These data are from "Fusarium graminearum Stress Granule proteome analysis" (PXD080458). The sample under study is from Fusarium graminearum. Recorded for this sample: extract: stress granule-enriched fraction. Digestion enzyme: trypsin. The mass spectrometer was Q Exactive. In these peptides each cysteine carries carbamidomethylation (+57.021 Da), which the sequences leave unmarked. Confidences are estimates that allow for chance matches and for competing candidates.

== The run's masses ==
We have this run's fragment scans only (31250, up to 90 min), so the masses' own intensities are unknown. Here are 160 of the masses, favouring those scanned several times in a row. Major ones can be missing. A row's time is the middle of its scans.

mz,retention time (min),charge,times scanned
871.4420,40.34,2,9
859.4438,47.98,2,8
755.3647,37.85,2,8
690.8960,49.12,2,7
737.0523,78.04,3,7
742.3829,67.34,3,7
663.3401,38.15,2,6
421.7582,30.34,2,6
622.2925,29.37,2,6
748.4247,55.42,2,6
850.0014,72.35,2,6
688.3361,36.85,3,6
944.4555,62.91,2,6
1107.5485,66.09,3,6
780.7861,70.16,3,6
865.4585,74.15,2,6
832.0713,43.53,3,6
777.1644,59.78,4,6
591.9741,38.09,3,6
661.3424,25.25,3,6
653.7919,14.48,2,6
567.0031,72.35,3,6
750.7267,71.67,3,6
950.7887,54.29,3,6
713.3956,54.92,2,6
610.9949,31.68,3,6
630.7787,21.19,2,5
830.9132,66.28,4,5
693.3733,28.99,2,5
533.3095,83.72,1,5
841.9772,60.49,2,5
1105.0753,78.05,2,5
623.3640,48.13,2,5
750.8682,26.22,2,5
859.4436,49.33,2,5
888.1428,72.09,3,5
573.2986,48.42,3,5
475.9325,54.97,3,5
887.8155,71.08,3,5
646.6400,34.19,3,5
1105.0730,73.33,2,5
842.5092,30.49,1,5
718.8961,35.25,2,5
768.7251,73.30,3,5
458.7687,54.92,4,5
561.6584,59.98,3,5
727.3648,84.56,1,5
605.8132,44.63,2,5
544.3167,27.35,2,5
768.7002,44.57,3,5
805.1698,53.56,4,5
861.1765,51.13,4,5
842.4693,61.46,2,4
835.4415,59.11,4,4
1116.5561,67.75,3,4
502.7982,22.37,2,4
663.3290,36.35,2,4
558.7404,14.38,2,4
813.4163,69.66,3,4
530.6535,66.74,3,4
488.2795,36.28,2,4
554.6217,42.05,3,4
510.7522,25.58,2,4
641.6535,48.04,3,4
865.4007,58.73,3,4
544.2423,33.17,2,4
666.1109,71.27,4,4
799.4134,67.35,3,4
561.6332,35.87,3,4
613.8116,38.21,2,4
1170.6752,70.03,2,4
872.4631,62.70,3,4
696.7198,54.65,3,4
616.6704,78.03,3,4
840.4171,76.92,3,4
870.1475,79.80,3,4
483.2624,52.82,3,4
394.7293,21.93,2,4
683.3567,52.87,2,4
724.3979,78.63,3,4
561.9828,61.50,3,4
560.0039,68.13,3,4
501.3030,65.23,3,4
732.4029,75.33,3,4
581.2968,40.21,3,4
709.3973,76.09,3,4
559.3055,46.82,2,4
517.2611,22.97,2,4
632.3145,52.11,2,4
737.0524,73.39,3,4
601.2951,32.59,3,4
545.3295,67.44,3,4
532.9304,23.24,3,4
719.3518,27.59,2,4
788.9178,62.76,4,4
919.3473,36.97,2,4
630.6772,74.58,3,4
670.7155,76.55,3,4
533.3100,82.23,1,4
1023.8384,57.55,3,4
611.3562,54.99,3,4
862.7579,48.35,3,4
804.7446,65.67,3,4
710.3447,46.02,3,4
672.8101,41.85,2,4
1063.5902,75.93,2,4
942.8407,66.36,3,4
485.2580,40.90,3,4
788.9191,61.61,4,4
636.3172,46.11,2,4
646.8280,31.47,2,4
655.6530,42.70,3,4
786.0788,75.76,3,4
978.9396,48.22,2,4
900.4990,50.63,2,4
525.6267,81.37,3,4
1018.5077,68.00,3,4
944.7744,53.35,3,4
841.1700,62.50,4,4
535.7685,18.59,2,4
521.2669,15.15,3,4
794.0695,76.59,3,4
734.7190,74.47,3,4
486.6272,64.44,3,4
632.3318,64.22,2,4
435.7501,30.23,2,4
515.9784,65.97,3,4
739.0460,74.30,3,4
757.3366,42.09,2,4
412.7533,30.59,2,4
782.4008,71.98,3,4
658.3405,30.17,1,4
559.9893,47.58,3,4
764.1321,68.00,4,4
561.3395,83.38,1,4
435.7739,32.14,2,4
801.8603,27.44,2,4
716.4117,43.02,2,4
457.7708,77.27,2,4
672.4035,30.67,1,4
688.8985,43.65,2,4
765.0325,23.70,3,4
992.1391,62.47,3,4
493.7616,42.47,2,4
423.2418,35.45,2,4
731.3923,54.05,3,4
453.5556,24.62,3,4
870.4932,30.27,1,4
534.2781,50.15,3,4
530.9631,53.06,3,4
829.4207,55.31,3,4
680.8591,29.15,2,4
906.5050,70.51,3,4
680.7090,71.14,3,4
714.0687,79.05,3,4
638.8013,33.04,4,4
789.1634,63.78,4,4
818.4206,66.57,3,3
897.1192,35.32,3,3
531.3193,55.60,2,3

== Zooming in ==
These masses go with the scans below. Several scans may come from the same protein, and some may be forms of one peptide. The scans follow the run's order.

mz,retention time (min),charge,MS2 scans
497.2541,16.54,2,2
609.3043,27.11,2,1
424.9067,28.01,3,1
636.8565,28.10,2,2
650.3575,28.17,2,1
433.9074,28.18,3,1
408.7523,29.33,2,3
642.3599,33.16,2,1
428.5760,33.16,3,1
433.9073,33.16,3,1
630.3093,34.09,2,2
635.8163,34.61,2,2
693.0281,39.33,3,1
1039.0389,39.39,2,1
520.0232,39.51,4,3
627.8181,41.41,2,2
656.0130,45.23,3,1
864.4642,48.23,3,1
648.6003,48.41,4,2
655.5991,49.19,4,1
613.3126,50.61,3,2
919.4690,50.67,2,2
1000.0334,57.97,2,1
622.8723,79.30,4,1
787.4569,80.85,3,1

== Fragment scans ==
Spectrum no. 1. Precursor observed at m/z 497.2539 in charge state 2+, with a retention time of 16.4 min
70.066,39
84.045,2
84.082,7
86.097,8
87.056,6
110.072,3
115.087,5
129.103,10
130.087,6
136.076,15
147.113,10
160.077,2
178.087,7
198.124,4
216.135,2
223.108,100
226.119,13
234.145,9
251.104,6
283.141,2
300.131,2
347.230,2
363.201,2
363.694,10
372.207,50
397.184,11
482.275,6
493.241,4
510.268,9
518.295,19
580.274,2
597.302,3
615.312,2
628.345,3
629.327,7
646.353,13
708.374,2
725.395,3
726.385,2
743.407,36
Annotation: y1 at 147.113 | y2 at 234.145 | y3 at 347.230 | y5 at 518.295 | y6 at 646.353 | y7 at 743.407 | y7^2 at 372.207 | b2 at 251.104 | y1-18 at 129.103 | y1-17 at 130.087 | y2-18 at 216.135 | y6-18 at 628.345 | y6-17 at 629.327 | y7-18 at 725.395 | y7-17 at 726.385 | y7-18^2 at 363.201 | y7-17^2 at 363.694 | a2 at 223.108 | int PQ-28 at 198.124 | int PQ at 226.119 | int PQG at 283.141 | int QGN at 300.131 | int PQGN at 397.184 | int PQGNI at 510.268 | int PQGNIS at 597.302 | P immonium at 70.066 | Q-17 immonium at 84.045 | K-17 immonium at 84.082 | L/I immonium at 86.097 | N immonium at 87.056 | Y immonium at 136.076
Call: SYPQGNISK
Probability: 99%

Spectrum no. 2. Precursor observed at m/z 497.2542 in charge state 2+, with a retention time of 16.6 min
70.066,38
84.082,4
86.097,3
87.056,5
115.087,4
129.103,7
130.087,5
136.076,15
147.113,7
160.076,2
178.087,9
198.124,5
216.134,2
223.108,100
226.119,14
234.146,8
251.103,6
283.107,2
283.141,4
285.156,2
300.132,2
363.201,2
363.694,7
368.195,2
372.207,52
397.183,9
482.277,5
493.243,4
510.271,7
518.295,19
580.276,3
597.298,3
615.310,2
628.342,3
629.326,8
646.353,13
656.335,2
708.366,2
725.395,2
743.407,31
Same precursor as scan 1 and at about the same time. The peaks in common include that scan's b2, y1, y2, y5, y6, y7 and y7^2.
Annotation: y1 at 147.113 | y2 at 234.146 | y5 at 518.295 | y6 at 646.353 | y7 at 743.407 | y7^2 at 372.207 | b2 at 251.103 | y1-18 at 129.103 | y1-17 at 130.087 | y2-18 at 216.134 | y6-18 at 628.342 | y6-17 at 629.326 | y7-18 at 725.395 | y7-18^2 at 363.201 | y7-17^2 at 363.694 | a2 at 223.108 | int PQ-28 at 198.124 | int PQ at 226.119 | int PQG at 283.141 | int GNI at 285.156 | int QGN at 300.132 | int PQGN at 397.183 | int PQGNI at 510.271 | int PQGNIS at 597.298 | P immonium at 70.066 | K-17 immonium at 84.082 | L/I immonium at 86.097 | N immonium at 87.056 | Y immonium at 136.076
Call: SYPQGNISK
Probability: 99%

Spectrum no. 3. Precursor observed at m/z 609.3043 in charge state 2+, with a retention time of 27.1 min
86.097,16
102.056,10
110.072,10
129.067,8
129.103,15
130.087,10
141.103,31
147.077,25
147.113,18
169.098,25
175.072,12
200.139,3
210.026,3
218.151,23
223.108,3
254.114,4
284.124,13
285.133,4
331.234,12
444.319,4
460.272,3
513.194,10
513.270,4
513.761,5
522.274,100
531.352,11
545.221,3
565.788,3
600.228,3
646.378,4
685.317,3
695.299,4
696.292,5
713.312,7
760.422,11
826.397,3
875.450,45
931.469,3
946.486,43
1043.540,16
Annotation: y1 at 147.113 | y2 at 218.151 | y3 at 331.234 | y4 at 444.319 | y5 at 531.352 | y6 at 646.378 | y7 at 760.422 | y8 at 875.450 | y9 at 946.486 | y10 at 1043.540 | y10^2 at 522.274 | y11^2 at 565.788 | b2 at 175.072 | y1-18 at 129.103 | y1-17 at 130.087 | y2-18 at 200.139 | y10-18^2 at 513.270 | y10-17^2 at 513.761 | b3-18 at 254.114 | a2 at 147.077 | int PA-28 at 141.103 | int PA at 169.098 | int PAD at 284.124 | int PADND at 513.194 | int PADNDS at 600.228 | L/I immonium at 86.097
Call: SSPADNDSLLAK
Probability: 99%

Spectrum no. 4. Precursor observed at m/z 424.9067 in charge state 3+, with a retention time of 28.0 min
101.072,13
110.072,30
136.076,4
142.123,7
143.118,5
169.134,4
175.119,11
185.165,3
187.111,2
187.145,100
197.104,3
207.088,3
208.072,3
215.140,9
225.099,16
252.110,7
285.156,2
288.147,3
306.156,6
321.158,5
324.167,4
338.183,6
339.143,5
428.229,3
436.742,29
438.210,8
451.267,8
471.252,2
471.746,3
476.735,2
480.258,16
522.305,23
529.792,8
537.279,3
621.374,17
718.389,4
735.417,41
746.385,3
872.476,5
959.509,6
Annotation: y1 at 175.119 | y2 at 338.183 | y3 at 451.267 | y4 at 522.305 | y5 at 621.374 | y6 at 735.417 | y7 at 872.476 | y7^2 at 436.742 | y8 at 959.509 | y8^2 at 480.258 | y9^2 at 529.792 | b2 at 215.140 | y2-17 at 321.158 | y6-17 at 718.389 | y7-17^2 at 428.229 | y8-18^2 at 471.252 | y8-17^2 at 471.746 | a2 at 187.145 | int SH-28 at 197.104 | int SH-18 at 207.088 | int SH at 225.099 | int HN at 252.110 | int NVA at 285.156 | int VSH-18 at 306.156 | int VSH at 324.167 | int SHN at 339.143 | int VSHN at 438.210 | H immonium at 110.072 | Y immonium at 136.076
Call: TIVSHNVAIYR
Probability: 99%

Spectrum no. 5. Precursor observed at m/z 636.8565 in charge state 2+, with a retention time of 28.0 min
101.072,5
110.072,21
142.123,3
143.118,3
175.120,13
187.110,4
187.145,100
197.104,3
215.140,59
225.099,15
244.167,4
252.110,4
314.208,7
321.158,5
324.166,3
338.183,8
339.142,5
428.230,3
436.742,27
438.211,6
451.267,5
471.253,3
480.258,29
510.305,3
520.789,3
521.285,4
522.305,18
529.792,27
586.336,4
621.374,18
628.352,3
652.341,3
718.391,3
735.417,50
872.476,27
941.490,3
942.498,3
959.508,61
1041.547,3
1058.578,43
The same neutral mass as scan 4, in a different charge state and at about the same time. The peaks in common include scan 4's y4, y5, y6, y7, y7^2, y8, y8^2 and y9^2.
Annotation: y1 at 175.120 | y2 at 338.183 | y3 at 451.267 | y4 at 522.305 | y5 at 621.374 | y6 at 735.417 | y7 at 872.476 | y7^2 at 436.742 | y8 at 959.508 | y8^2 at 480.258 | y9 at 1058.578 | y9^2 at 529.792 | y10^2 at 586.336 | b2 at 215.140 | b3 at 314.208 | b6 at 652.341 | y2-17 at 321.158 | y6-17 at 718.391 | y7-17^2 at 428.230 | y8-18 at 941.490 | y8-18^2 at 471.253 | y9-17 at 1041.547 | y9-18^2 at 520.789 | a2 at 187.145 | parent-17^2 at 628.352 | int VS at 187.110 | int SH-28 at 197.104 | int SH at 225.099 | int HN at 252.110 | int VSH at 324.166 | int SHN at 339.142 | int VSHN at 438.211 | H immonium at 110.072 | y8-18+i at 942.498
Call: TIVSHNVAIYR
Probability: 99%

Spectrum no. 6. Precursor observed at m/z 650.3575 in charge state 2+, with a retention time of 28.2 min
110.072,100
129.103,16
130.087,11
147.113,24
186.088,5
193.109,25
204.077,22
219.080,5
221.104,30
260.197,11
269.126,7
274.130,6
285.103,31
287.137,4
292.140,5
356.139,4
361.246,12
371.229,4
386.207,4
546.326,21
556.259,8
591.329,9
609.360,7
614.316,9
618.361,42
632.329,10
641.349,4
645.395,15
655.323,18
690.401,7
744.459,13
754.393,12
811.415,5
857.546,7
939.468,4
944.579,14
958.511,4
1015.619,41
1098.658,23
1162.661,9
Annotation: y1 at 147.113 | y2 at 260.197 | y3 at 361.246 | y5 at 546.326 | y6 at 645.395 | y7 at 744.459 | y8 at 857.546 | y9 at 944.579 | y10 at 1015.619 | y11 at 1162.661 | b2 at 285.103 | b3 at 356.139 | b5 at 556.259 | b6 at 655.323 | b7 at 754.393 | b8 at 811.415 | b9 at 939.468 | y1-18 at 129.103 | y1-17 at 130.087 | y11-64 at 1098.658 | b2-64 at 221.104 | b3-64 at 292.140 | b6-64 at 591.329 | parent-64^2 at 618.361 | parent-18^2 at 641.349 | int GQ at 186.088 | int M(+15.99)A at 219.080 | int GQT-18 at 269.126 | int GQT at 287.137 | int ASLV at 371.229 | int VGQT at 386.207 | H immonium at 110.072
Call: HM(+15.99)ASLVVGQTIK
Probability: 99%

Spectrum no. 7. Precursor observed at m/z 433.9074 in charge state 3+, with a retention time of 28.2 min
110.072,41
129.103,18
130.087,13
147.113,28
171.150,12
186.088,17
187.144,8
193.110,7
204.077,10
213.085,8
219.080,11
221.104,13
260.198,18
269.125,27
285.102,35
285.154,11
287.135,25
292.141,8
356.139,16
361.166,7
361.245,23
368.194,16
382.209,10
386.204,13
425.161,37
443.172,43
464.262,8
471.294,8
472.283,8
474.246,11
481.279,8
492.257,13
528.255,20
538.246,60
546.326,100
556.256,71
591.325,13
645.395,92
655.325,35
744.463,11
Same neutral mass as scan 6, at another charge and at about the same time. Shared peaks include that scan's b5, b6, y1, y2, y3, y5, y6 and y7.
Annotation: y1 at 147.113 | y2 at 260.198 | y3 at 361.245 | y5 at 546.326 | y6 at 645.395 | y7 at 744.463 | b2 at 285.102 | b3 at 356.139 | b4 at 443.172 | b5 at 556.256 | b6 at 655.325 | y1-18 at 129.103 | y1-17 at 130.087 | y4-18 at 471.294 | b2-64 at 221.104 | b3-64 at 292.141 | b4-18 at 425.161 | b4-18^2 at 213.085 | b5-64 at 492.257 | b5-18 at 538.246 | b6-64 at 591.325 | int GQ at 186.088 | int M(+15.99)A at 219.080 | int GQT-18 at 269.125 | int VGQ at 285.154 | int GQT at 287.135 | int VGQT at 386.204 | H immonium at 110.072
Call: HM(+15.99)ASLVVGQTIK
Probability: 99%

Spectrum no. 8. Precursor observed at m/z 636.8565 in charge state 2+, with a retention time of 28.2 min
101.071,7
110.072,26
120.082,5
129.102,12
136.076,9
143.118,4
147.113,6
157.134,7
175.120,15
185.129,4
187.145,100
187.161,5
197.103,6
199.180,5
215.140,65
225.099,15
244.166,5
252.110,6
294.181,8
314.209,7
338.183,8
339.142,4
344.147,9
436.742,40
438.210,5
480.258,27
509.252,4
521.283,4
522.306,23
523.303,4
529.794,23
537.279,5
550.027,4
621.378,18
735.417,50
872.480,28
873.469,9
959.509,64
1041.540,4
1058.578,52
Same precursor as scan 5 and at about the same time. Recurring here: scan 5's y5, y6, y7, y7^2, y8, y8^2, y9 and y9^2.
Annotation: y1 at 175.120 | y2 at 338.183 | y4 at 522.306 | y5 at 621.378 | y6 at 735.417 | y7 at 872.480 | y7^2 at 436.742 | y8 at 959.509 | y8^2 at 480.258 | y9 at 1058.578 | y9^2 at 529.794 | b2 at 215.140 | b3 at 314.209 | y9-17^2 at 521.283 | a2 at 187.145 | int AI-28 at 157.134 | int AI at 185.129 | int SH-28 at 197.103 | int SH at 225.099 | int HN at 252.110 | int SHN at 339.142 | int VSHN at 438.210 | H immonium at 110.072 | Y immonium at 136.076
Call: TIVSHNVAIYR
Probability: 99%

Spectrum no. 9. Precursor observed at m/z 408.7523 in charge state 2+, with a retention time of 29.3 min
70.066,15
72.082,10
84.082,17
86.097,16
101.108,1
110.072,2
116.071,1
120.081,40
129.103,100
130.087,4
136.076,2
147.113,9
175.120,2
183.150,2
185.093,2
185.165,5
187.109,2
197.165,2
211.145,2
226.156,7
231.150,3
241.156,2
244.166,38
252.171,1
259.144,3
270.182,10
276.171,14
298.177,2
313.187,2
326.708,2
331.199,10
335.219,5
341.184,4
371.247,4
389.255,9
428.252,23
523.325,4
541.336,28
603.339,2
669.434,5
Annotation: y1 at 147.113 | y2 at 244.166 | y3 at 331.199 | y4 at 428.252 | y5 at 541.336 | y6 at 669.434 | y6^2 at 335.219 | b2 at 276.171 | b3 at 389.255 | y1-18 at 129.103 | y1-17 at 130.087 | y2-18 at 226.156 | y3-18 at 313.187 | y5-18 at 523.325 | y6-17^2 at 326.708 | b2-17 at 259.144 | b3-18 at 371.247 | int LP-28 at 183.150 | int PS at 185.093 | int LP at 211.145 | int LPS at 298.177 | P immonium at 70.066 | K-17 immonium at 84.082 | L/I immonium at 86.097 | K immonium at 101.108 | F immonium at 120.081
Call: FKLPSPK
Probability: 99%

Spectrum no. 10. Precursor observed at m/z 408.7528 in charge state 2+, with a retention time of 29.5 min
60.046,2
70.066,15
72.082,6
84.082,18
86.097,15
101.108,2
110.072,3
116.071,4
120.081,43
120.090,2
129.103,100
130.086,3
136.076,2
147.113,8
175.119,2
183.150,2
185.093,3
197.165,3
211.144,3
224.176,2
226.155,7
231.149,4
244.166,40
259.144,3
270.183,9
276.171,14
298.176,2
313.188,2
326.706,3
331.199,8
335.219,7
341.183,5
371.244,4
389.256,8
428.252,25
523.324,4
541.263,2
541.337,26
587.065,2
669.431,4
Same precursor as scan 9 and at about the same time. The peaks in common include that scan's b3, y1, y2, y3, y4, y5, y6 and y6^2.
Annotation: y1 at 147.113 | y2 at 244.166 | y3 at 331.199 | y4 at 428.252 | y5 at 541.337 | y6 at 669.431 | y6^2 at 335.219 | b2 at 276.171 | b3 at 389.256 | y1-18 at 129.103 | y1-17 at 130.086 | y2-18 at 226.155 | y3-18 at 313.188 | y5-18 at 523.324 | y6-17^2 at 326.706 | b2-17 at 259.144 | b3-18 at 371.244 | int LP-28 at 183.150 | int PS at 185.093 | int LP at 211.144 | int LPS at 298.176 | S immonium at 60.046 | P immonium at 70.066 | K-17 immonium at 84.082 | L/I immonium at 86.097 | K immonium at 101.108 | F immonium at 120.081
Call: FKLPSPK
Probability: 99%

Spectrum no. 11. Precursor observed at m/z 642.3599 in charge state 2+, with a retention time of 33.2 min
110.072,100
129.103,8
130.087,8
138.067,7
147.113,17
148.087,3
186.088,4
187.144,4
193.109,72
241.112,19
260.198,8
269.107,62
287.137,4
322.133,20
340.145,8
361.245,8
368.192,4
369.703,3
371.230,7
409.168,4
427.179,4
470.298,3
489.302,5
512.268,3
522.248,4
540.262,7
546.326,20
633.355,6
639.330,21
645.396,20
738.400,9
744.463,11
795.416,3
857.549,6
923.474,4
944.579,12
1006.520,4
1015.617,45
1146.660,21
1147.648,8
Compared with scan 7, this peptide measures about 16.00 Da lighter. Shared peaks include scan 7's y1, y2, y3, y5, y6 and y7. Shifted by that mass: scan 7's b2 to 269.107, b3 to 340.145, b4 to 427.179, b5 to 540.262, b6 to 639.330.
Annotation: y1 at 147.113 | y2 at 260.198 | y3 at 361.245 | y4 at 489.302 | y5 at 546.326 | y6 at 645.396 | y7 at 744.463 | y8 at 857.549 | y9 at 944.579 | y10 at 1015.617 | y11 at 1146.660 | b2 at 269.107 | b3 at 340.145 | b4 at 427.179 | b5 at 540.262 | b6 at 639.330 | b7 at 738.400 | b7^2 at 369.703 | b8 at 795.416 | b9 at 923.474 | y1-18 at 129.103 | y1-17 at 130.087 | b3-18 at 322.133 | b4-18 at 409.168 | b5-18 at 522.248 | b10-18 at 1006.520 | a2 at 241.112 | a5 at 512.268 | parent-18^2 at 633.355 | int GQ at 186.088 | int GQT at 287.137 | int ASLV at 371.230 | H immonium at 110.072
Call: HMASLVVGQTIK
Probability: 99%

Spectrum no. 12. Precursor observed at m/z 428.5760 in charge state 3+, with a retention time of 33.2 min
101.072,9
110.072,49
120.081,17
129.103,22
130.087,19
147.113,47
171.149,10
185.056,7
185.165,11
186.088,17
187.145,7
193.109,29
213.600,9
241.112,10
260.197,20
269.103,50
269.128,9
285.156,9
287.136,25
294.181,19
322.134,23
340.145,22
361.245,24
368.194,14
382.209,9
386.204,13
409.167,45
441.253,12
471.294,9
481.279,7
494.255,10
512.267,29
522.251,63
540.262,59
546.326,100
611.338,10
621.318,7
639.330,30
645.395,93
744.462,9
The same neutral mass as scan 11, in a different charge state and at about the same time. Shared peaks include scan 11's b5, b6, y1, y2, y3, y5, y6 and y7.
Annotation: y1 at 147.113 | y2 at 260.197 | y3 at 361.245 | y5 at 546.326 | y6 at 645.395 | y7 at 744.462 | b3 at 340.145 | b5 at 540.262 | b6 at 639.330 | y1-18 at 129.103 | y1-17 at 130.087 | y4-18 at 471.294 | b3-18 at 322.134 | b4-18 at 409.167 | b5-18 at 522.251 | b6-18 at 621.318 | a2 at 241.112 | a5 at 512.267 | a6 at 611.338 | int GQ at 186.088 | int VGQ at 285.156 | int GQT at 287.136 | int VGQT at 386.204 | Q immonium at 101.072 | H immonium at 110.072
Call: HMASLVVGQTIK
Probability: 99%

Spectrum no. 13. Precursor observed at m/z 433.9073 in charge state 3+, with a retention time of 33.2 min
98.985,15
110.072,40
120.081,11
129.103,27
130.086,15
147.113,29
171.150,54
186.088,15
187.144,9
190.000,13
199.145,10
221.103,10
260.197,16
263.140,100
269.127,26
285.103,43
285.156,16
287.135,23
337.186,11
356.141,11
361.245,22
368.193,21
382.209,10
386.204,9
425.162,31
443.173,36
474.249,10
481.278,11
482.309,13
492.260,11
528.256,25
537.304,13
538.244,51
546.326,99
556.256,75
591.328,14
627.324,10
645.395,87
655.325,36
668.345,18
Same precursor as scan 7, but 5 min later. Shared peaks include scan 7's b4, b5, b6, y1, y2, y3, y5 and y6.
Annotation: y1 at 147.113 | y2 at 260.197 | y3 at 361.245 | y5 at 546.326 | y6 at 645.395 | b2 at 285.103 | b3 at 356.141 | b4 at 443.173 | b5 at 556.256 | b6 at 655.325 | y1-18 at 129.103 | y1-17 at 130.086 | b2-64 at 221.103 | b4-18 at 425.162 | b5-64 at 492.260 | b5-18 at 538.244 | b6-64 at 591.328 | int VV-28 at 171.150 | int GQ at 186.088 | int VV at 199.145 | int GQT-18 at 269.127 | int VGQ at 285.156 | int GQT at 287.135 | int VGQT at 386.204 | H immonium at 110.072
Call: HM(+15.99)ASLVVGQTIK
Probability: 99%

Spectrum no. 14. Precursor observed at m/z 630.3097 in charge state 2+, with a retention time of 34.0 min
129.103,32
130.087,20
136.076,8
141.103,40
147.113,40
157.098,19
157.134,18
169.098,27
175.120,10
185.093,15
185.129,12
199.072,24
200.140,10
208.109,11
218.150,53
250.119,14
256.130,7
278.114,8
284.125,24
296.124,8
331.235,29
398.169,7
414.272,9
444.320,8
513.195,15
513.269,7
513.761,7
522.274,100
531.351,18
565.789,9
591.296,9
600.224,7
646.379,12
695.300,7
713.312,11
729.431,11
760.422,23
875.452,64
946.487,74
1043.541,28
Relative to scan 3, this peptide measures about 42.01 Da heavier. Recurring here: scan 3's y5, y6, y7, y8, y9, y10, y10^2 and y11^2.
Annotation: y1 at 147.113 | y2 at 218.150 | y3 at 331.235 | y4 at 444.320 | y5 at 531.351 | y6 at 646.379 | y7 at 760.422 | y8 at 875.452 | y9 at 946.487 | y10 at 1043.541 | y10^2 at 522.274 | y11^2 at 565.789 | y1-18 at 129.103 | y1-17 at 130.087 | y2-18 at 200.140 | y10-18^2 at 513.269 | y10-17^2 at 513.761 | b2-18 at 199.072 | b3-18 at 296.124 | int PA-28 at 141.103 | int SP-28 at 157.098 | int LA-28 at 157.134 | int PA at 169.098 | int SP at 185.093 | int LA at 185.129 | int SPA at 256.130 | int PAD at 284.125 | int PADN at 398.169 | int PADND at 513.195 | int PADNDS at 600.224
Call: (+42.01)-SSPADNDSLLAK
Probability: 99%

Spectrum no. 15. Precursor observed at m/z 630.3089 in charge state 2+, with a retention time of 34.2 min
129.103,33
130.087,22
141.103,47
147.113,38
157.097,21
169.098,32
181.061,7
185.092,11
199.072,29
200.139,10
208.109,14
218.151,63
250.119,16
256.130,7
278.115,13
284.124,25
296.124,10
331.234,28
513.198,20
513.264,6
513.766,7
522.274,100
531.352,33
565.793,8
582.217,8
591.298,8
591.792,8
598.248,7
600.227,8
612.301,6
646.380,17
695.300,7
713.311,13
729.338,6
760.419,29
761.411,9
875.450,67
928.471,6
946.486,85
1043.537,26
Same precursor as scan 14 and at about the same time. Recurring here: that scan's y5, y6, y7, y8, y9, y10, y10^2 and y11^2.
Annotation: y1 at 147.113 | y2 at 218.151 | y3 at 331.234 | y5 at 531.352 | y6 at 646.380 | y7 at 760.419 | y8 at 875.450 | y9 at 946.486 | y10 at 1043.537 | y10^2 at 522.274 | y11^2 at 565.793 | y1-18 at 129.103 | y1-17 at 130.087 | y2-18 at 200.139 | y9-18 at 928.471 | y10-18^2 at 513.264 | y10-17^2 at 513.766 | b2-18 at 199.072 | b3-18 at 296.124 | int PA-28 at 141.103 | int SP-28 at 157.097 | int PA at 169.098 | int SP at 185.092 | int SPA at 256.130 | int PAD at 284.124 | int PADND at 513.198 | int PADNDS at 600.227
Call: (+42.01)-SSPADNDSLLAK
Probability: 99%

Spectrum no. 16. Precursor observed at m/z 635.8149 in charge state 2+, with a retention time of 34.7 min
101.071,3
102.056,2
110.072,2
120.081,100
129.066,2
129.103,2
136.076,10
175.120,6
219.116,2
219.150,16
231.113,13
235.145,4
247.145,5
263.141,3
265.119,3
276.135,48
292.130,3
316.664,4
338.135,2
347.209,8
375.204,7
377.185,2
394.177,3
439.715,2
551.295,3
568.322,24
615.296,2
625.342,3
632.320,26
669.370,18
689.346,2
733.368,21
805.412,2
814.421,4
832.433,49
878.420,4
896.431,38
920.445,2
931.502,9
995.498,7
Annotation: y1 at 175.120 | y5 at 632.320 | y5^2 at 316.664 | y6 at 733.368 | y7 at 896.431 | y8 at 995.498 | b2 at 129.066 | b3 at 276.135 | b4 at 375.204 | y5-64 at 568.322 | y5-17 at 615.296 | y6-64 at 669.370 | y7-64 at 832.433 | y7-18 at 878.420 | y7-18^2 at 439.715 | y8-64 at 931.502 | a2 at 101.071 | a4 at 347.209 | int FV-28 at 219.150 | int VY-28 at 235.145 | int FV at 247.145 | int VY at 263.141 | int YT at 265.119 | F immonium at 120.081 | Y immonium at 136.076
Call: GAFVYTPNM(+15.99)VR
Probability: 99%

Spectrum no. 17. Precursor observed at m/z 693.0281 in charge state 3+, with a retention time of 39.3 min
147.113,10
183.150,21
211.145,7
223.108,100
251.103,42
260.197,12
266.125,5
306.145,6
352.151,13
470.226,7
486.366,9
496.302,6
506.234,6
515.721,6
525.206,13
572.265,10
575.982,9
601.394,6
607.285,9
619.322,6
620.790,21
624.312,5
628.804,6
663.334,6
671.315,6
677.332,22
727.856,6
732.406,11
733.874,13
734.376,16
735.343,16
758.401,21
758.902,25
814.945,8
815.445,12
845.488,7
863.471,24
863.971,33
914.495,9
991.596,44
Annotation: y1 at 147.113 | y2 at 260.197 | y4 at 486.366 | y5 at 601.394 | y9 at 991.596 | y9^2 at 496.302 | y14^2 at 758.401 | y15^2 at 814.945 | y16^2 at 863.471 | y16^3 at 575.982 | b2 at 251.103 | b3 at 352.151 | b12^2 at 620.790 | a2 at 223.108 | int PI-28 at 183.150 | int PI at 211.145 | int HQ at 266.125 | int PISGD at 470.226 | int PGHVD at 506.234 | int PISGDH at 607.285 | int PGHVDL at 619.322 | y14^2+i at 758.902 | y15^2+i at 815.445 | y16^2+i at 863.971
Call: SYTPISGDHQPGHVDLLIK
Probability: 99%

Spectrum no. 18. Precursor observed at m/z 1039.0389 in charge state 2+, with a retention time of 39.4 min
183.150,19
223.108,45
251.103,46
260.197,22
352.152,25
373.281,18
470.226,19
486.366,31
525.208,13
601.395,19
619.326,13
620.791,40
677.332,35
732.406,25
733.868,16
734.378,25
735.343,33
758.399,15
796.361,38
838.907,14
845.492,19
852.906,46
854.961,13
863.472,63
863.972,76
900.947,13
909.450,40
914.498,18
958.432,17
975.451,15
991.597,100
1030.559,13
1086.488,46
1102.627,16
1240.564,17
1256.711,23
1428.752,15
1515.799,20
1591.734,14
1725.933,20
Same neutral mass as scan 17, in a different charge state and at about the same time. The peaks in common include scan 17's b3, b12^2, y2, y4, y5, y9, y14^2 and y16^2.
Annotation: y2 at 260.197 | y3 at 373.281 | y4 at 486.366 | y5 at 601.395 | y9 at 991.597 | y11 at 1256.711 | y13 at 1428.752 | y14 at 1515.799 | y14^2 at 758.399 | y16 at 1725.933 | y16^2 at 863.472 | b2 at 251.103 | b3 at 352.152 | b9 at 958.432 | b10 at 1086.488 | b12 at 1240.564 | b12^2 at 620.791 | b15 at 1591.734 | b15^2 at 796.361 | b16^2 at 852.906 | b17^2 at 909.450 | y10-17 at 1102.627 | y16-17^2 at 854.961 | a2 at 223.108 | int PISGD at 470.226 | int PGHVDL at 619.326 | y16^2+i at 863.972
Call: SYTPISGDHQPGHVDLLIK
Probability: 99%

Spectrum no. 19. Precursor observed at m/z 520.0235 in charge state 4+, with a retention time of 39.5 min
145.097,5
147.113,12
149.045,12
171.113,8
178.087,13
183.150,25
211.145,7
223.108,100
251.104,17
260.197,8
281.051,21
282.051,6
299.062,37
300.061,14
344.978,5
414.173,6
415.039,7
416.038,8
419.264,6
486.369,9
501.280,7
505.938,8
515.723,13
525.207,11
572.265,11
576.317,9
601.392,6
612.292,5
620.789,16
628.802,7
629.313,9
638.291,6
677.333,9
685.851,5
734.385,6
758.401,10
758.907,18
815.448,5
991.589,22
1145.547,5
The same neutral mass as scan 18, in a different charge state and at about the same time. The peaks in common include that scan's b2, b12^2, y2, y4, y5, y9 and y14^2.
Annotation: y1 at 147.113 | y2 at 260.197 | y4 at 486.369 | y5 at 601.392 | y7^2 at 419.264 | y9 at 991.589 | y14^2 at 758.401 | y14^3 at 505.938 | b2 at 251.104 | b12^2 at 620.789 | a2 at 223.108 | int PI-28 at 183.150 | int PI at 211.145 | y14^2+i at 758.907
Call: SYTPISGDHQPGHVDLLIK
Probability: 90%

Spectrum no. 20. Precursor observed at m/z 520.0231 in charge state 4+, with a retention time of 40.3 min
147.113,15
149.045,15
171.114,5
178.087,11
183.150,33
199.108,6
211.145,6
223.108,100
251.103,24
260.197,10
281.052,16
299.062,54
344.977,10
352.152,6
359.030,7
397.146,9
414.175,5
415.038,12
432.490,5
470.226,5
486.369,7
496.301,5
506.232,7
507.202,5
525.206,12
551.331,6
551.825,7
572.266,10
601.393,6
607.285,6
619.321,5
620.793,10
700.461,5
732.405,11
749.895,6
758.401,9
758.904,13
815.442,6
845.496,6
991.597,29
The same neutral mass as scan 18, at another charge. Shared peaks include scan 18's b2, b3, y2, y4, y5, y9 and y14^2.
Annotation: y1 at 147.113 | y2 at 260.197 | y4 at 486.369 | y5 at 601.393 | y6 at 700.461 | y9 at 991.597 | y9^2 at 496.301 | y14^2 at 758.401 | b2 at 251.103 | b3 at 352.152 | y10-18^2 at 551.331 | y14-17^2 at 749.895 | a2 at 223.108 | int TP-28 at 171.114 | int PI-28 at 183.150 | int TP at 199.108 | int PI at 211.145 | int SGDH at 397.146 | int PISGD at 470.226 | int PISGDH at 607.285 | int PGHVDL at 619.321 | y14^2+i at 758.904
Call: SYTPISGDHQPGHVDLLIK
Probability: 99%

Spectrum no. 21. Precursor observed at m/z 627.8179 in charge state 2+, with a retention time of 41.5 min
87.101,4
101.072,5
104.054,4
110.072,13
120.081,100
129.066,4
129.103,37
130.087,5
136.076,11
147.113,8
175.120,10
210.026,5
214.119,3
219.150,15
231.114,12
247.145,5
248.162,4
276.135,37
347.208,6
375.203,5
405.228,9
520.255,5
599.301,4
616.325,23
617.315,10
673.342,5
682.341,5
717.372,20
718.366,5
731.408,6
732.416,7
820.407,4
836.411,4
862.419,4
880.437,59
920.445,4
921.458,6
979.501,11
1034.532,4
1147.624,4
Against scan 16, the neutral mass is about 15.99 Da lighter. The peaks in common include scan 16's b2, b3, b4 and y1. Moved by the same mass: scan 16's y5 to 616.325, y6 to 717.372, y7 to 880.437, y8 to 979.501.
Annotation: y1 at 175.120 | y3 at 405.228 | y5 at 616.325 | y6 at 717.372 | y7 at 880.437 | y8 at 979.501 | b2 at 129.066 | b3 at 276.135 | b4 at 375.203 | y7-18 at 862.419 | b5-18 at 520.255 | a2 at 101.072 | a4 at 347.208 | int FV-28 at 219.150 | int FV at 247.145 | M immonium at 104.054 | F immonium at 120.081 | Y immonium at 136.076
Call: GAFVYTPNMVR
Probability: 99%

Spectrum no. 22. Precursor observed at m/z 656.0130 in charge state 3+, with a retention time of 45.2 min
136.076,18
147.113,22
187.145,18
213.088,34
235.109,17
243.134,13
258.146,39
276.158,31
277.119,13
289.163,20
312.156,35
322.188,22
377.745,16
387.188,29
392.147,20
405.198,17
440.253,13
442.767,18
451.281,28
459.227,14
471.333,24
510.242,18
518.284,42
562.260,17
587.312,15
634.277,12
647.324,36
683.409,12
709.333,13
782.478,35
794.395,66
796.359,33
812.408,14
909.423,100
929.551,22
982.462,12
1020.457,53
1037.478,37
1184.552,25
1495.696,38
Annotation: y1 at 147.113 | y2 at 276.158 | y3 at 405.198 | y4 at 518.284 | y5 at 647.324 | y6 at 794.395 | y7 at 909.423 | y8 at 1037.478 | y9 at 1184.552 | y12 at 1495.696 | y13^2 at 812.408 | b4 at 471.333 | b6 at 683.409 | b7 at 782.478 | b8 at 929.551 | y2-18 at 258.146 | y3-18 at 387.188 | y8-17 at 1020.457 | y8-18^2 at 510.242 | int PD at 213.088 | int EL at 243.134 | int FE at 277.119 | int PDV at 312.156 | int DFE at 392.147 | int KPDV at 440.253 | int PDVF at 459.227
Call: KTLKPDVFQDFELEEK
Probability: 99%

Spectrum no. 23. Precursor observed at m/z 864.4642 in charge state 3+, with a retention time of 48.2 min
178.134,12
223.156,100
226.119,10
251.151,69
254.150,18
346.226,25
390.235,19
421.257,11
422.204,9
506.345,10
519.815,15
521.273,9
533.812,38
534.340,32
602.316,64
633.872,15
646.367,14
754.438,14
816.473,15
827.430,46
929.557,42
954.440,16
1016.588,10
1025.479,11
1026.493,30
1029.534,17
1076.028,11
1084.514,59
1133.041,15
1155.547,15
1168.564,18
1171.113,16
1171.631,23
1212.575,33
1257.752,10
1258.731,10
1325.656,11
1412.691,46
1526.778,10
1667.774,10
Annotation: y4 at 390.235 | y6 at 602.316 | y8 at 827.430 | y10 at 1084.514 | y11 at 1155.547 | y12 at 1212.575 | y13 at 1325.656 | y14 at 1412.691 | y20^2 at 1029.534 | y23^2 at 1171.113 | b2 at 251.151 | b4 at 421.257 | b5 at 534.340 | b9 at 929.557 | b10^2 at 533.812 | b12^2 at 633.872 | b15^2 at 754.438 | b3-18 at 346.226 | a2 at 223.156 | a5 at 506.345 | int PQ at 226.119 | int PIGQHI at 646.367
Call: HILGLPIGQHISIGAPCPQPDGSVK
Probability: 99%

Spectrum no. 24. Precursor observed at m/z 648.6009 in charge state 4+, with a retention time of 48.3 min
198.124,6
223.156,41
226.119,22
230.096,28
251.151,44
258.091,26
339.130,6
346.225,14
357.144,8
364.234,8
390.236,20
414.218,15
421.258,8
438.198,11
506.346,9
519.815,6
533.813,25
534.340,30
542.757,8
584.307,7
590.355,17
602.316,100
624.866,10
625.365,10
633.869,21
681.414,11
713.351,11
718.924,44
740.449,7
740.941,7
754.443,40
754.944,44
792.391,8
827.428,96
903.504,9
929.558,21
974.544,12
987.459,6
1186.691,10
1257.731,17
Same neutral mass as scan 23, in a different charge state and at about the same time. Shared peaks include scan 23's b5, b9, b10^2, b12^2, b15^2, y4, y6 and y8.
Annotation: y4 at 390.236 | y6 at 602.316 | y8 at 827.428 | y8^2 at 414.218 | y9 at 987.459 | y10^2 at 542.757 | b2 at 251.151 | b3 at 364.234 | b4 at 421.258 | b5 at 534.340 | b9 at 929.558 | b10^2 at 533.813 | b11^2 at 590.355 | b12^2 at 633.869 | b14^2 at 718.924 | b15^2 at 754.443 | y6-18 at 584.307 | y7-17 at 713.351 | b3-18 at 346.225 | b12-18^2 at 624.866 | b13-18^2 at 681.414 | a2 at 223.156 | a5 at 506.346 | int PQ-28 at 198.124 | int PQ at 226.119 | int PC-28 at 230.096 | int PC at 258.091 | int PDGS at 357.144 | int PQPD at 438.198 | b12-18^2+i at 625.365 | b15^2+i at 754.944
Call: HILGLPIGQHISIGAPCPQPDGSVK
Probability: 99%

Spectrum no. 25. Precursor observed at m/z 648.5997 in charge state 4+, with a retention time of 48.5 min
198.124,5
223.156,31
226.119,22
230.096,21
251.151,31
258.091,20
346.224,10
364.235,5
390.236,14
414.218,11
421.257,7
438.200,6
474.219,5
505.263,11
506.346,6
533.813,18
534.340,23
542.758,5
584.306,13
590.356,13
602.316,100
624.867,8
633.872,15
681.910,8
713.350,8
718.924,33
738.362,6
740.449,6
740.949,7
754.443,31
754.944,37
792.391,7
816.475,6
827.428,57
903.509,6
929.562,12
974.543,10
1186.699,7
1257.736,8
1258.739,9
Same neutral mass as scan 23, in a different charge state and at about the same time. The peaks in common include scan 23's b5, b9, b10^2, b12^2, b15^2, y4, y6 and y8.
Annotation: y4 at 390.236 | y5 at 505.263 | y6 at 602.316 | y8 at 827.428 | y8^2 at 414.218 | y10^2 at 542.758 | b2 at 251.151 | b3 at 364.235 | b4 at 421.257 | b5 at 534.340 | b9 at 929.562 | b10^2 at 533.813 | b11^2 at 590.356 | b12^2 at 633.872 | b14^2 at 718.924 | b15^2 at 754.443 | y6-18 at 584.306 | y7-17 at 713.350 | b3-18 at 346.224 | b12-18^2 at 624.867 | a2 at 223.156 | a5 at 506.346 | int PQ-28 at 198.124 | int PQ at 226.119 | int PC-28 at 230.096 | int PC at 258.091 | int PQPD at 438.200 | b15^2+i at 754.944
Call: HILGLPIGQHISIGAPCPQPDGSVK
Probability: 99%

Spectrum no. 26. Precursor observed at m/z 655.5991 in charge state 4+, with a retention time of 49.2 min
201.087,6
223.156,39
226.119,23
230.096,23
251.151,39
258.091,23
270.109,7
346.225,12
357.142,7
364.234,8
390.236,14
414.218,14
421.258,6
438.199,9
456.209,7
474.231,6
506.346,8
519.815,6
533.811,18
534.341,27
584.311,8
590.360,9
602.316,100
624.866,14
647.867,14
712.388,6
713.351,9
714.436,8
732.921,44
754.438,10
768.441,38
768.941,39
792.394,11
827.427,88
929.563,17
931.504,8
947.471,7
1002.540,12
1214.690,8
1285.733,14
Relative to scan 24, the neutral mass is about 27.99 Da heavier. Shared peaks include scan 24's b5, b9, b10^2, b11^2, y4, y6, y8 and y8^2. Shifted by that mass, divided by the ion's charge: that scan's b12^2 to 647.867, b14^2 to 732.921, b15^2 to 768.441.
Annotation: y4 at 390.236 | y6 at 602.316 | y8 at 827.427 | y8^2 at 414.218 | b2 at 251.151 | b3 at 364.234 | b4 at 421.258 | b5 at 534.341 | b9 at 929.563 | b10^2 at 533.811 | b11^2 at 590.360 | b12^2 at 647.867 | b14^2 at 732.921 | b15^2 at 768.441 | y6-18 at 584.311 | y7-17 at 713.351 | b3-18 at 346.225 | a2 at 223.156 | a5 at 506.346 | int PQ at 226.119 | int PC-28 at 230.096 | int PC at 258.091 | int PDG at 270.109 | int PDGS at 357.142 | int PQPD at 438.199 | int PDGSV at 456.209 | b15^2+i at 768.941
Call: HILGLPIGQHIS(+27.99)IGAPCPQPDGSVK
Probability: 90%

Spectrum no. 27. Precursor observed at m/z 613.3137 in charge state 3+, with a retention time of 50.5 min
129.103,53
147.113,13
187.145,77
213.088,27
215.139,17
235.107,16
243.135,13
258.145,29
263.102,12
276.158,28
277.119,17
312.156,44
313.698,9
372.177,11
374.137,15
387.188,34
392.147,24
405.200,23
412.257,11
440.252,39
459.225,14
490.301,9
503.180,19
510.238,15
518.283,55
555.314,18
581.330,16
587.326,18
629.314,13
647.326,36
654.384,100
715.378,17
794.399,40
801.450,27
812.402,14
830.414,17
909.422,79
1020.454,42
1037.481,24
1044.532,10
Relative to scan 22, the neutral mass is about 128.10 Da lighter. Shared peaks include scan 22's y2, y3, y4, y5, y6, y7, y8 and y13^2. Moved by the same mass: that scan's b6 to 555.314 (b5 here), b7 to 654.384 (b6 here), b8 to 801.450 (b7 here).
Annotation: y1 at 147.113 | y2 at 276.158 | y3 at 405.200 | y4 at 518.283 | y5 at 647.326 | y6 at 794.399 | y7 at 909.422 | y8 at 1037.481 | y13^2 at 812.402 | b2 at 215.139 | b5 at 555.314 | b6 at 654.384 | b7 at 801.450 | b9 at 1044.532 | y1-18 at 129.103 | y2-18 at 258.145 | y3-18 at 387.188 | y5-18 at 629.314 | y8-17 at 1020.454 | y8-18^2 at 510.238 | a2 at 187.145 | int PD at 213.088 | int DF-28 at 235.107 | int EL at 243.135 | int DF at 263.102 | int FE at 277.119 | int PDV at 312.156 | int ELE at 372.177 | int DFE-18 at 374.137 | int DFE at 392.147 | int KPDV at 440.252 | int PDVF at 459.225
Call: TLKPDVFQDFELEEK
Probability: 99%

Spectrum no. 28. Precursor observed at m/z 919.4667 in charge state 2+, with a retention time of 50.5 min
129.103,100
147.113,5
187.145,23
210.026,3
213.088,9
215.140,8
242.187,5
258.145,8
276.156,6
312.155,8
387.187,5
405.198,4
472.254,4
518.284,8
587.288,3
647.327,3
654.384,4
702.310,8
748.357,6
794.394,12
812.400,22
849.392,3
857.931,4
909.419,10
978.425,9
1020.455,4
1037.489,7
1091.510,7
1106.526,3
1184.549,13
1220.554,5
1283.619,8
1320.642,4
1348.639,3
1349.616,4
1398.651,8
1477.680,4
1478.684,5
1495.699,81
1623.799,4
Same neutral mass as scan 27, in a different charge state and at about the same time. Recurring here: that scan's y2, y3, y4, y5, y6, y7, y8 and y13^2.
Annotation: y1 at 147.113 | y2 at 276.156 | y3 at 405.198 | y4 at 518.284 | y5 at 647.327 | y6 at 794.394 | y7 at 909.419 | y8 at 1037.489 | y9 at 1184.549 | y10 at 1283.619 | y11 at 1398.651 | y12 at 1495.699 | y12^2 at 748.357 | y13 at 1623.799 | y13^2 at 812.400 | b2 at 215.140 | b6 at 654.384 | b11 at 1320.642 | y1-18 at 129.103 | y2-18 at 258.145 | y3-18 at 387.187 | y8-17 at 1020.455 | y12-18 at 1477.680 | y12-17 at 1478.684 | a2 at 187.145 | int PD at 213.088 | int LK at 242.187 | int PDV at 312.155 | int PDVFQ at 587.288 | int PDVFQD at 702.310
Call: TLKPDVFQDFELEEK
Probability: 99%

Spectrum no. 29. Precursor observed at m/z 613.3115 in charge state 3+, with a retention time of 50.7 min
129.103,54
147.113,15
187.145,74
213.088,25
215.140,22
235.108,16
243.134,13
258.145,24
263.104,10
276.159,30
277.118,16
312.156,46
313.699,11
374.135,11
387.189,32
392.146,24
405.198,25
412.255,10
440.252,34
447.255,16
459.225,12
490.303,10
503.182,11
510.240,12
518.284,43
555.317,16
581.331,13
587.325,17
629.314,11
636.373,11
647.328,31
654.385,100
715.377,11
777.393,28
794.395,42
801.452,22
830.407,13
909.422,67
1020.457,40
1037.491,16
Same neutral mass as scan 28, at another charge and at about the same time. The peaks in common include scan 28's y1, y2, y3, y4, y5, y6, y7 and y8.
Annotation: y1 at 147.113 | y2 at 276.159 | y3 at 405.198 | y4 at 518.284 | y5 at 647.328 | y6 at 794.395 | y7 at 909.422 | y8 at 1037.491 | b2 at 215.140 | b5 at 555.317 | b6 at 654.385 | b7 at 801.452 | y1-18 at 129.103 | y2-18 at 258.145 | y3-18 at 387.189 | y5-18 at 629.314 | y8-17 at 1020.457 | y8-18^2 at 510.240 | b6-18 at 636.373 | a2 at 187.145 | int PD at 213.088 | int DF-28 at 235.108 | int EL at 243.134 | int DF at 263.104 | int FE at 277.118 | int PDV at 312.156 | int DFE-18 at 374.135 | int DFE at 392.146 | int KPDV at 440.252 | int PDVF at 459.225
Call: TLKPDVFQDFELEEK
Probability: 99%

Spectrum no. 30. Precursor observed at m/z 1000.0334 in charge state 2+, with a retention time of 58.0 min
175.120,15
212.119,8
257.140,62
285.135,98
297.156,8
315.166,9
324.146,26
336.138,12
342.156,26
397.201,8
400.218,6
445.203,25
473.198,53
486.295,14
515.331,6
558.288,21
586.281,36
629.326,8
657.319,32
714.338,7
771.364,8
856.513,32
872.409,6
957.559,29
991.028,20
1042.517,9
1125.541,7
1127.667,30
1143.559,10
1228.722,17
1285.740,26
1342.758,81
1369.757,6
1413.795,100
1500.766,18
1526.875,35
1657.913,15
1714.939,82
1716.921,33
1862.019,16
Annotation: y1 at 175.120 | y4 at 515.331 | y7 at 856.513 | y8 at 957.559 | y10 at 1127.667 | y11 at 1228.722 | y12 at 1285.740 | y13 at 1342.758 | y14 at 1413.795 | y15 at 1526.875 | y16 at 1657.913 | y17 at 1714.939 | y18 at 1862.019 | b2 at 285.135 | b3 at 342.156 | b4 at 473.198 | b5 at 586.281 | b6 at 657.319 | b7 at 714.338 | b8 at 771.364 | b9 at 872.409 | b11 at 1042.517 | b12 at 1143.559 | b3-18 at 324.146 | b12-18 at 1125.541 | a2 at 257.140 | a4 at 445.203 | a5 at 558.288 | a6 at 629.326 | parent-18^2 at 991.028 | int FGM at 336.138
Call: HFGMIAGGTGITPMLQVIR
Probability: 99%

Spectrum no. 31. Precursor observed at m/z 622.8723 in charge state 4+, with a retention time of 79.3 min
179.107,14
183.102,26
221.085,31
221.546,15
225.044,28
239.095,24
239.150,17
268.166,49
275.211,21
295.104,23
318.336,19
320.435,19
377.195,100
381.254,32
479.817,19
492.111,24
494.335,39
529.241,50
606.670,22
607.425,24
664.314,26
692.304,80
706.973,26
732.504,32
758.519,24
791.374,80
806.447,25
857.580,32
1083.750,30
Annotation: y2 at 275.211 | y7 at 758.519 | y8 at 857.580 | y10 at 1083.750 | y14^2 at 732.504 | b4 at 529.241 | b5 at 692.304 | b6 at 791.374 | a5 at 664.314 | int PGL at 268.166 | int PGLLL at 494.335
Call: HYIDYVYAPGLLLIVGTLIVKK
Probability: 90%

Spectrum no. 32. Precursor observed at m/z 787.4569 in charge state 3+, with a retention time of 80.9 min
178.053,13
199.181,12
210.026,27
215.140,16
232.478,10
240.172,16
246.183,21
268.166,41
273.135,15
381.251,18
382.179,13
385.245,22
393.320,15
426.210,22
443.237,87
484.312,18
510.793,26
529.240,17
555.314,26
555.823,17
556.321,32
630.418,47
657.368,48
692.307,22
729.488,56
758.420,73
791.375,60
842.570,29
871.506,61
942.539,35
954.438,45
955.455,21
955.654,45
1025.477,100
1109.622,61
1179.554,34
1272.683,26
Relative to scan 31, the neutral mass is about 128.11 Da lighter. Shared peaks include that scan's b4, b5 and b6. Moved by the same mass: that scan's y7 to 630.418 (y6 here), y10 to 955.654 (y9 here).
Annotation: y2 at 246.183 | y6 at 630.418 | y7 at 729.488 | y8 at 842.570 | y9 at 955.654 | b4 at 529.240 | b5 at 692.307 | b6 at 791.375 | b7 at 954.438 | b8 at 1025.477 | b10 at 1179.554 | a2 at 273.135 | int PGL at 268.166 | int PGLL at 381.251 | int GTLI at 385.245
Call: HYIDYVYAPGLLLIVGTLIVK
Probability: 99%

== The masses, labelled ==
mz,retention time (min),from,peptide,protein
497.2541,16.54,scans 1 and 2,SYPQGNISK,NADH-cytochrome b5 reductase (A0A2H3FXS3)
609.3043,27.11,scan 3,SSPADNDSLLAK,NADH-cytochrome b5 reductase (A0A2H3FXS3)
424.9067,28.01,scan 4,TIVSHNVAIYR,NADH-cytochrome b5 reductase (A0A2H3FXS3)
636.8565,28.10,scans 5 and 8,TIVSHNVAIYR,NADH-cytochrome b5 reductase (A0A2H3FXS3)
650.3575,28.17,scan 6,HM(+15.99)ASLVVGQTIK,NADH-cytochrome b5 reductase (A0A2H3FXS3)
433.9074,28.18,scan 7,HM(+15.99)ASLVVGQTIK,NADH-cytochrome b5 reductase (A0A2H3FXS3)
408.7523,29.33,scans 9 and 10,FKLPSPK,NADH-cytochrome b5 reductase (A0A2H3FXS3)
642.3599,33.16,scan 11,HMASLVVGQTIK,NADH-cytochrome b5 reductase (A0A2H3FXS3)
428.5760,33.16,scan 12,HMASLVVGQTIK,NADH-cytochrome b5 reductase (A0A2H3FXS3)
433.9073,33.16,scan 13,HM(+15.99)ASLVVGQTIK,NADH-cytochrome b5 reductase (A0A2H3FXS3)
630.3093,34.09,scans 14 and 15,(+42.01)-SSPADNDSLLAK,NADH-cytochrome b5 reductase (A0A2H3FXS3)
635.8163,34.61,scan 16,GAFVYTPNM(+15.99)VR,NADH-cytochrome b5 reductase (A0A2H3FXS3)
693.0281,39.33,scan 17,SYTPISGDHQPGHVDLLIK,NADH-cytochrome b5 reductase (A0A2H3FXS3)
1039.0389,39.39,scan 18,SYTPISGDHQPGHVDLLIK,NADH-cytochrome b5 reductase (A0A2H3FXS3)
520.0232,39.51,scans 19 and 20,SYTPISGDHQPGHVDLLIK,NADH-cytochrome b5 reductase (A0A2H3FXS3)
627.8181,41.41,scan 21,GAFVYTPNMVR,NADH-cytochrome b5 reductase (A0A2H3FXS3)
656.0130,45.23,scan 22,KTLKPDVFQDFELEEK,NADH-cytochrome b5 reductase (A0A2H3FXS3)
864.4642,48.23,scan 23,HILGLPIGQHISIGAPCPQPDGSVK,NADH-cytochrome b5 reductase (A0A2H3FXS3)
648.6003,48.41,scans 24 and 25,HILGLPIGQHISIGAPCPQPDGSVK,NADH-cytochrome b5 reductase (A0A2H3FXS3)
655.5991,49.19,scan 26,HILGLPIGQHIS(+27.99)IGAPCPQPDGSVK,NADH-cytochrome b5 reductase (A0A2H3FXS3)
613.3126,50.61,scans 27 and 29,TLKPDVFQDFELEEK,NADH-cytochrome b5 reductase (A0A2H3FXS3)
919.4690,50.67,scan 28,TLKPDVFQDFELEEK,NADH-cytochrome b5 reductase (A0A2H3FXS3)
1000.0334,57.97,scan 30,HFGMIAGGTGITPMLQVIR,NADH-cytochrome b5 reductase (A0A2H3FXS3)
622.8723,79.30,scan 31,HYIDYVYAPGLLLIVGTLIVKK,NADH-cytochrome b5 reductase (A0A2H3FXS3)
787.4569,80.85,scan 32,HYIDYVYAPGLLLIVGTLIVK,NADH-cytochrome b5 reductase (A0A2H3FXS3)

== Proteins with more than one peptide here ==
- Scans 1, 2, 3, 4, 5, 6, 7, 8, 9, 10, 11, 12, 13, 14, 15, 16, 17, 18, 19, 20, 21, 22, 23, 24, 25, 26, 27, 28, 29, 30, 31 and 32: 13 peptides of NADH-cytochrome b5 reductase (FUG_LOCUS245042, A0A2H3FXS3, Gibberella zeae). These scans cover residues 2-35, 60-118, 123-162 and 168-197 of its 314 residues.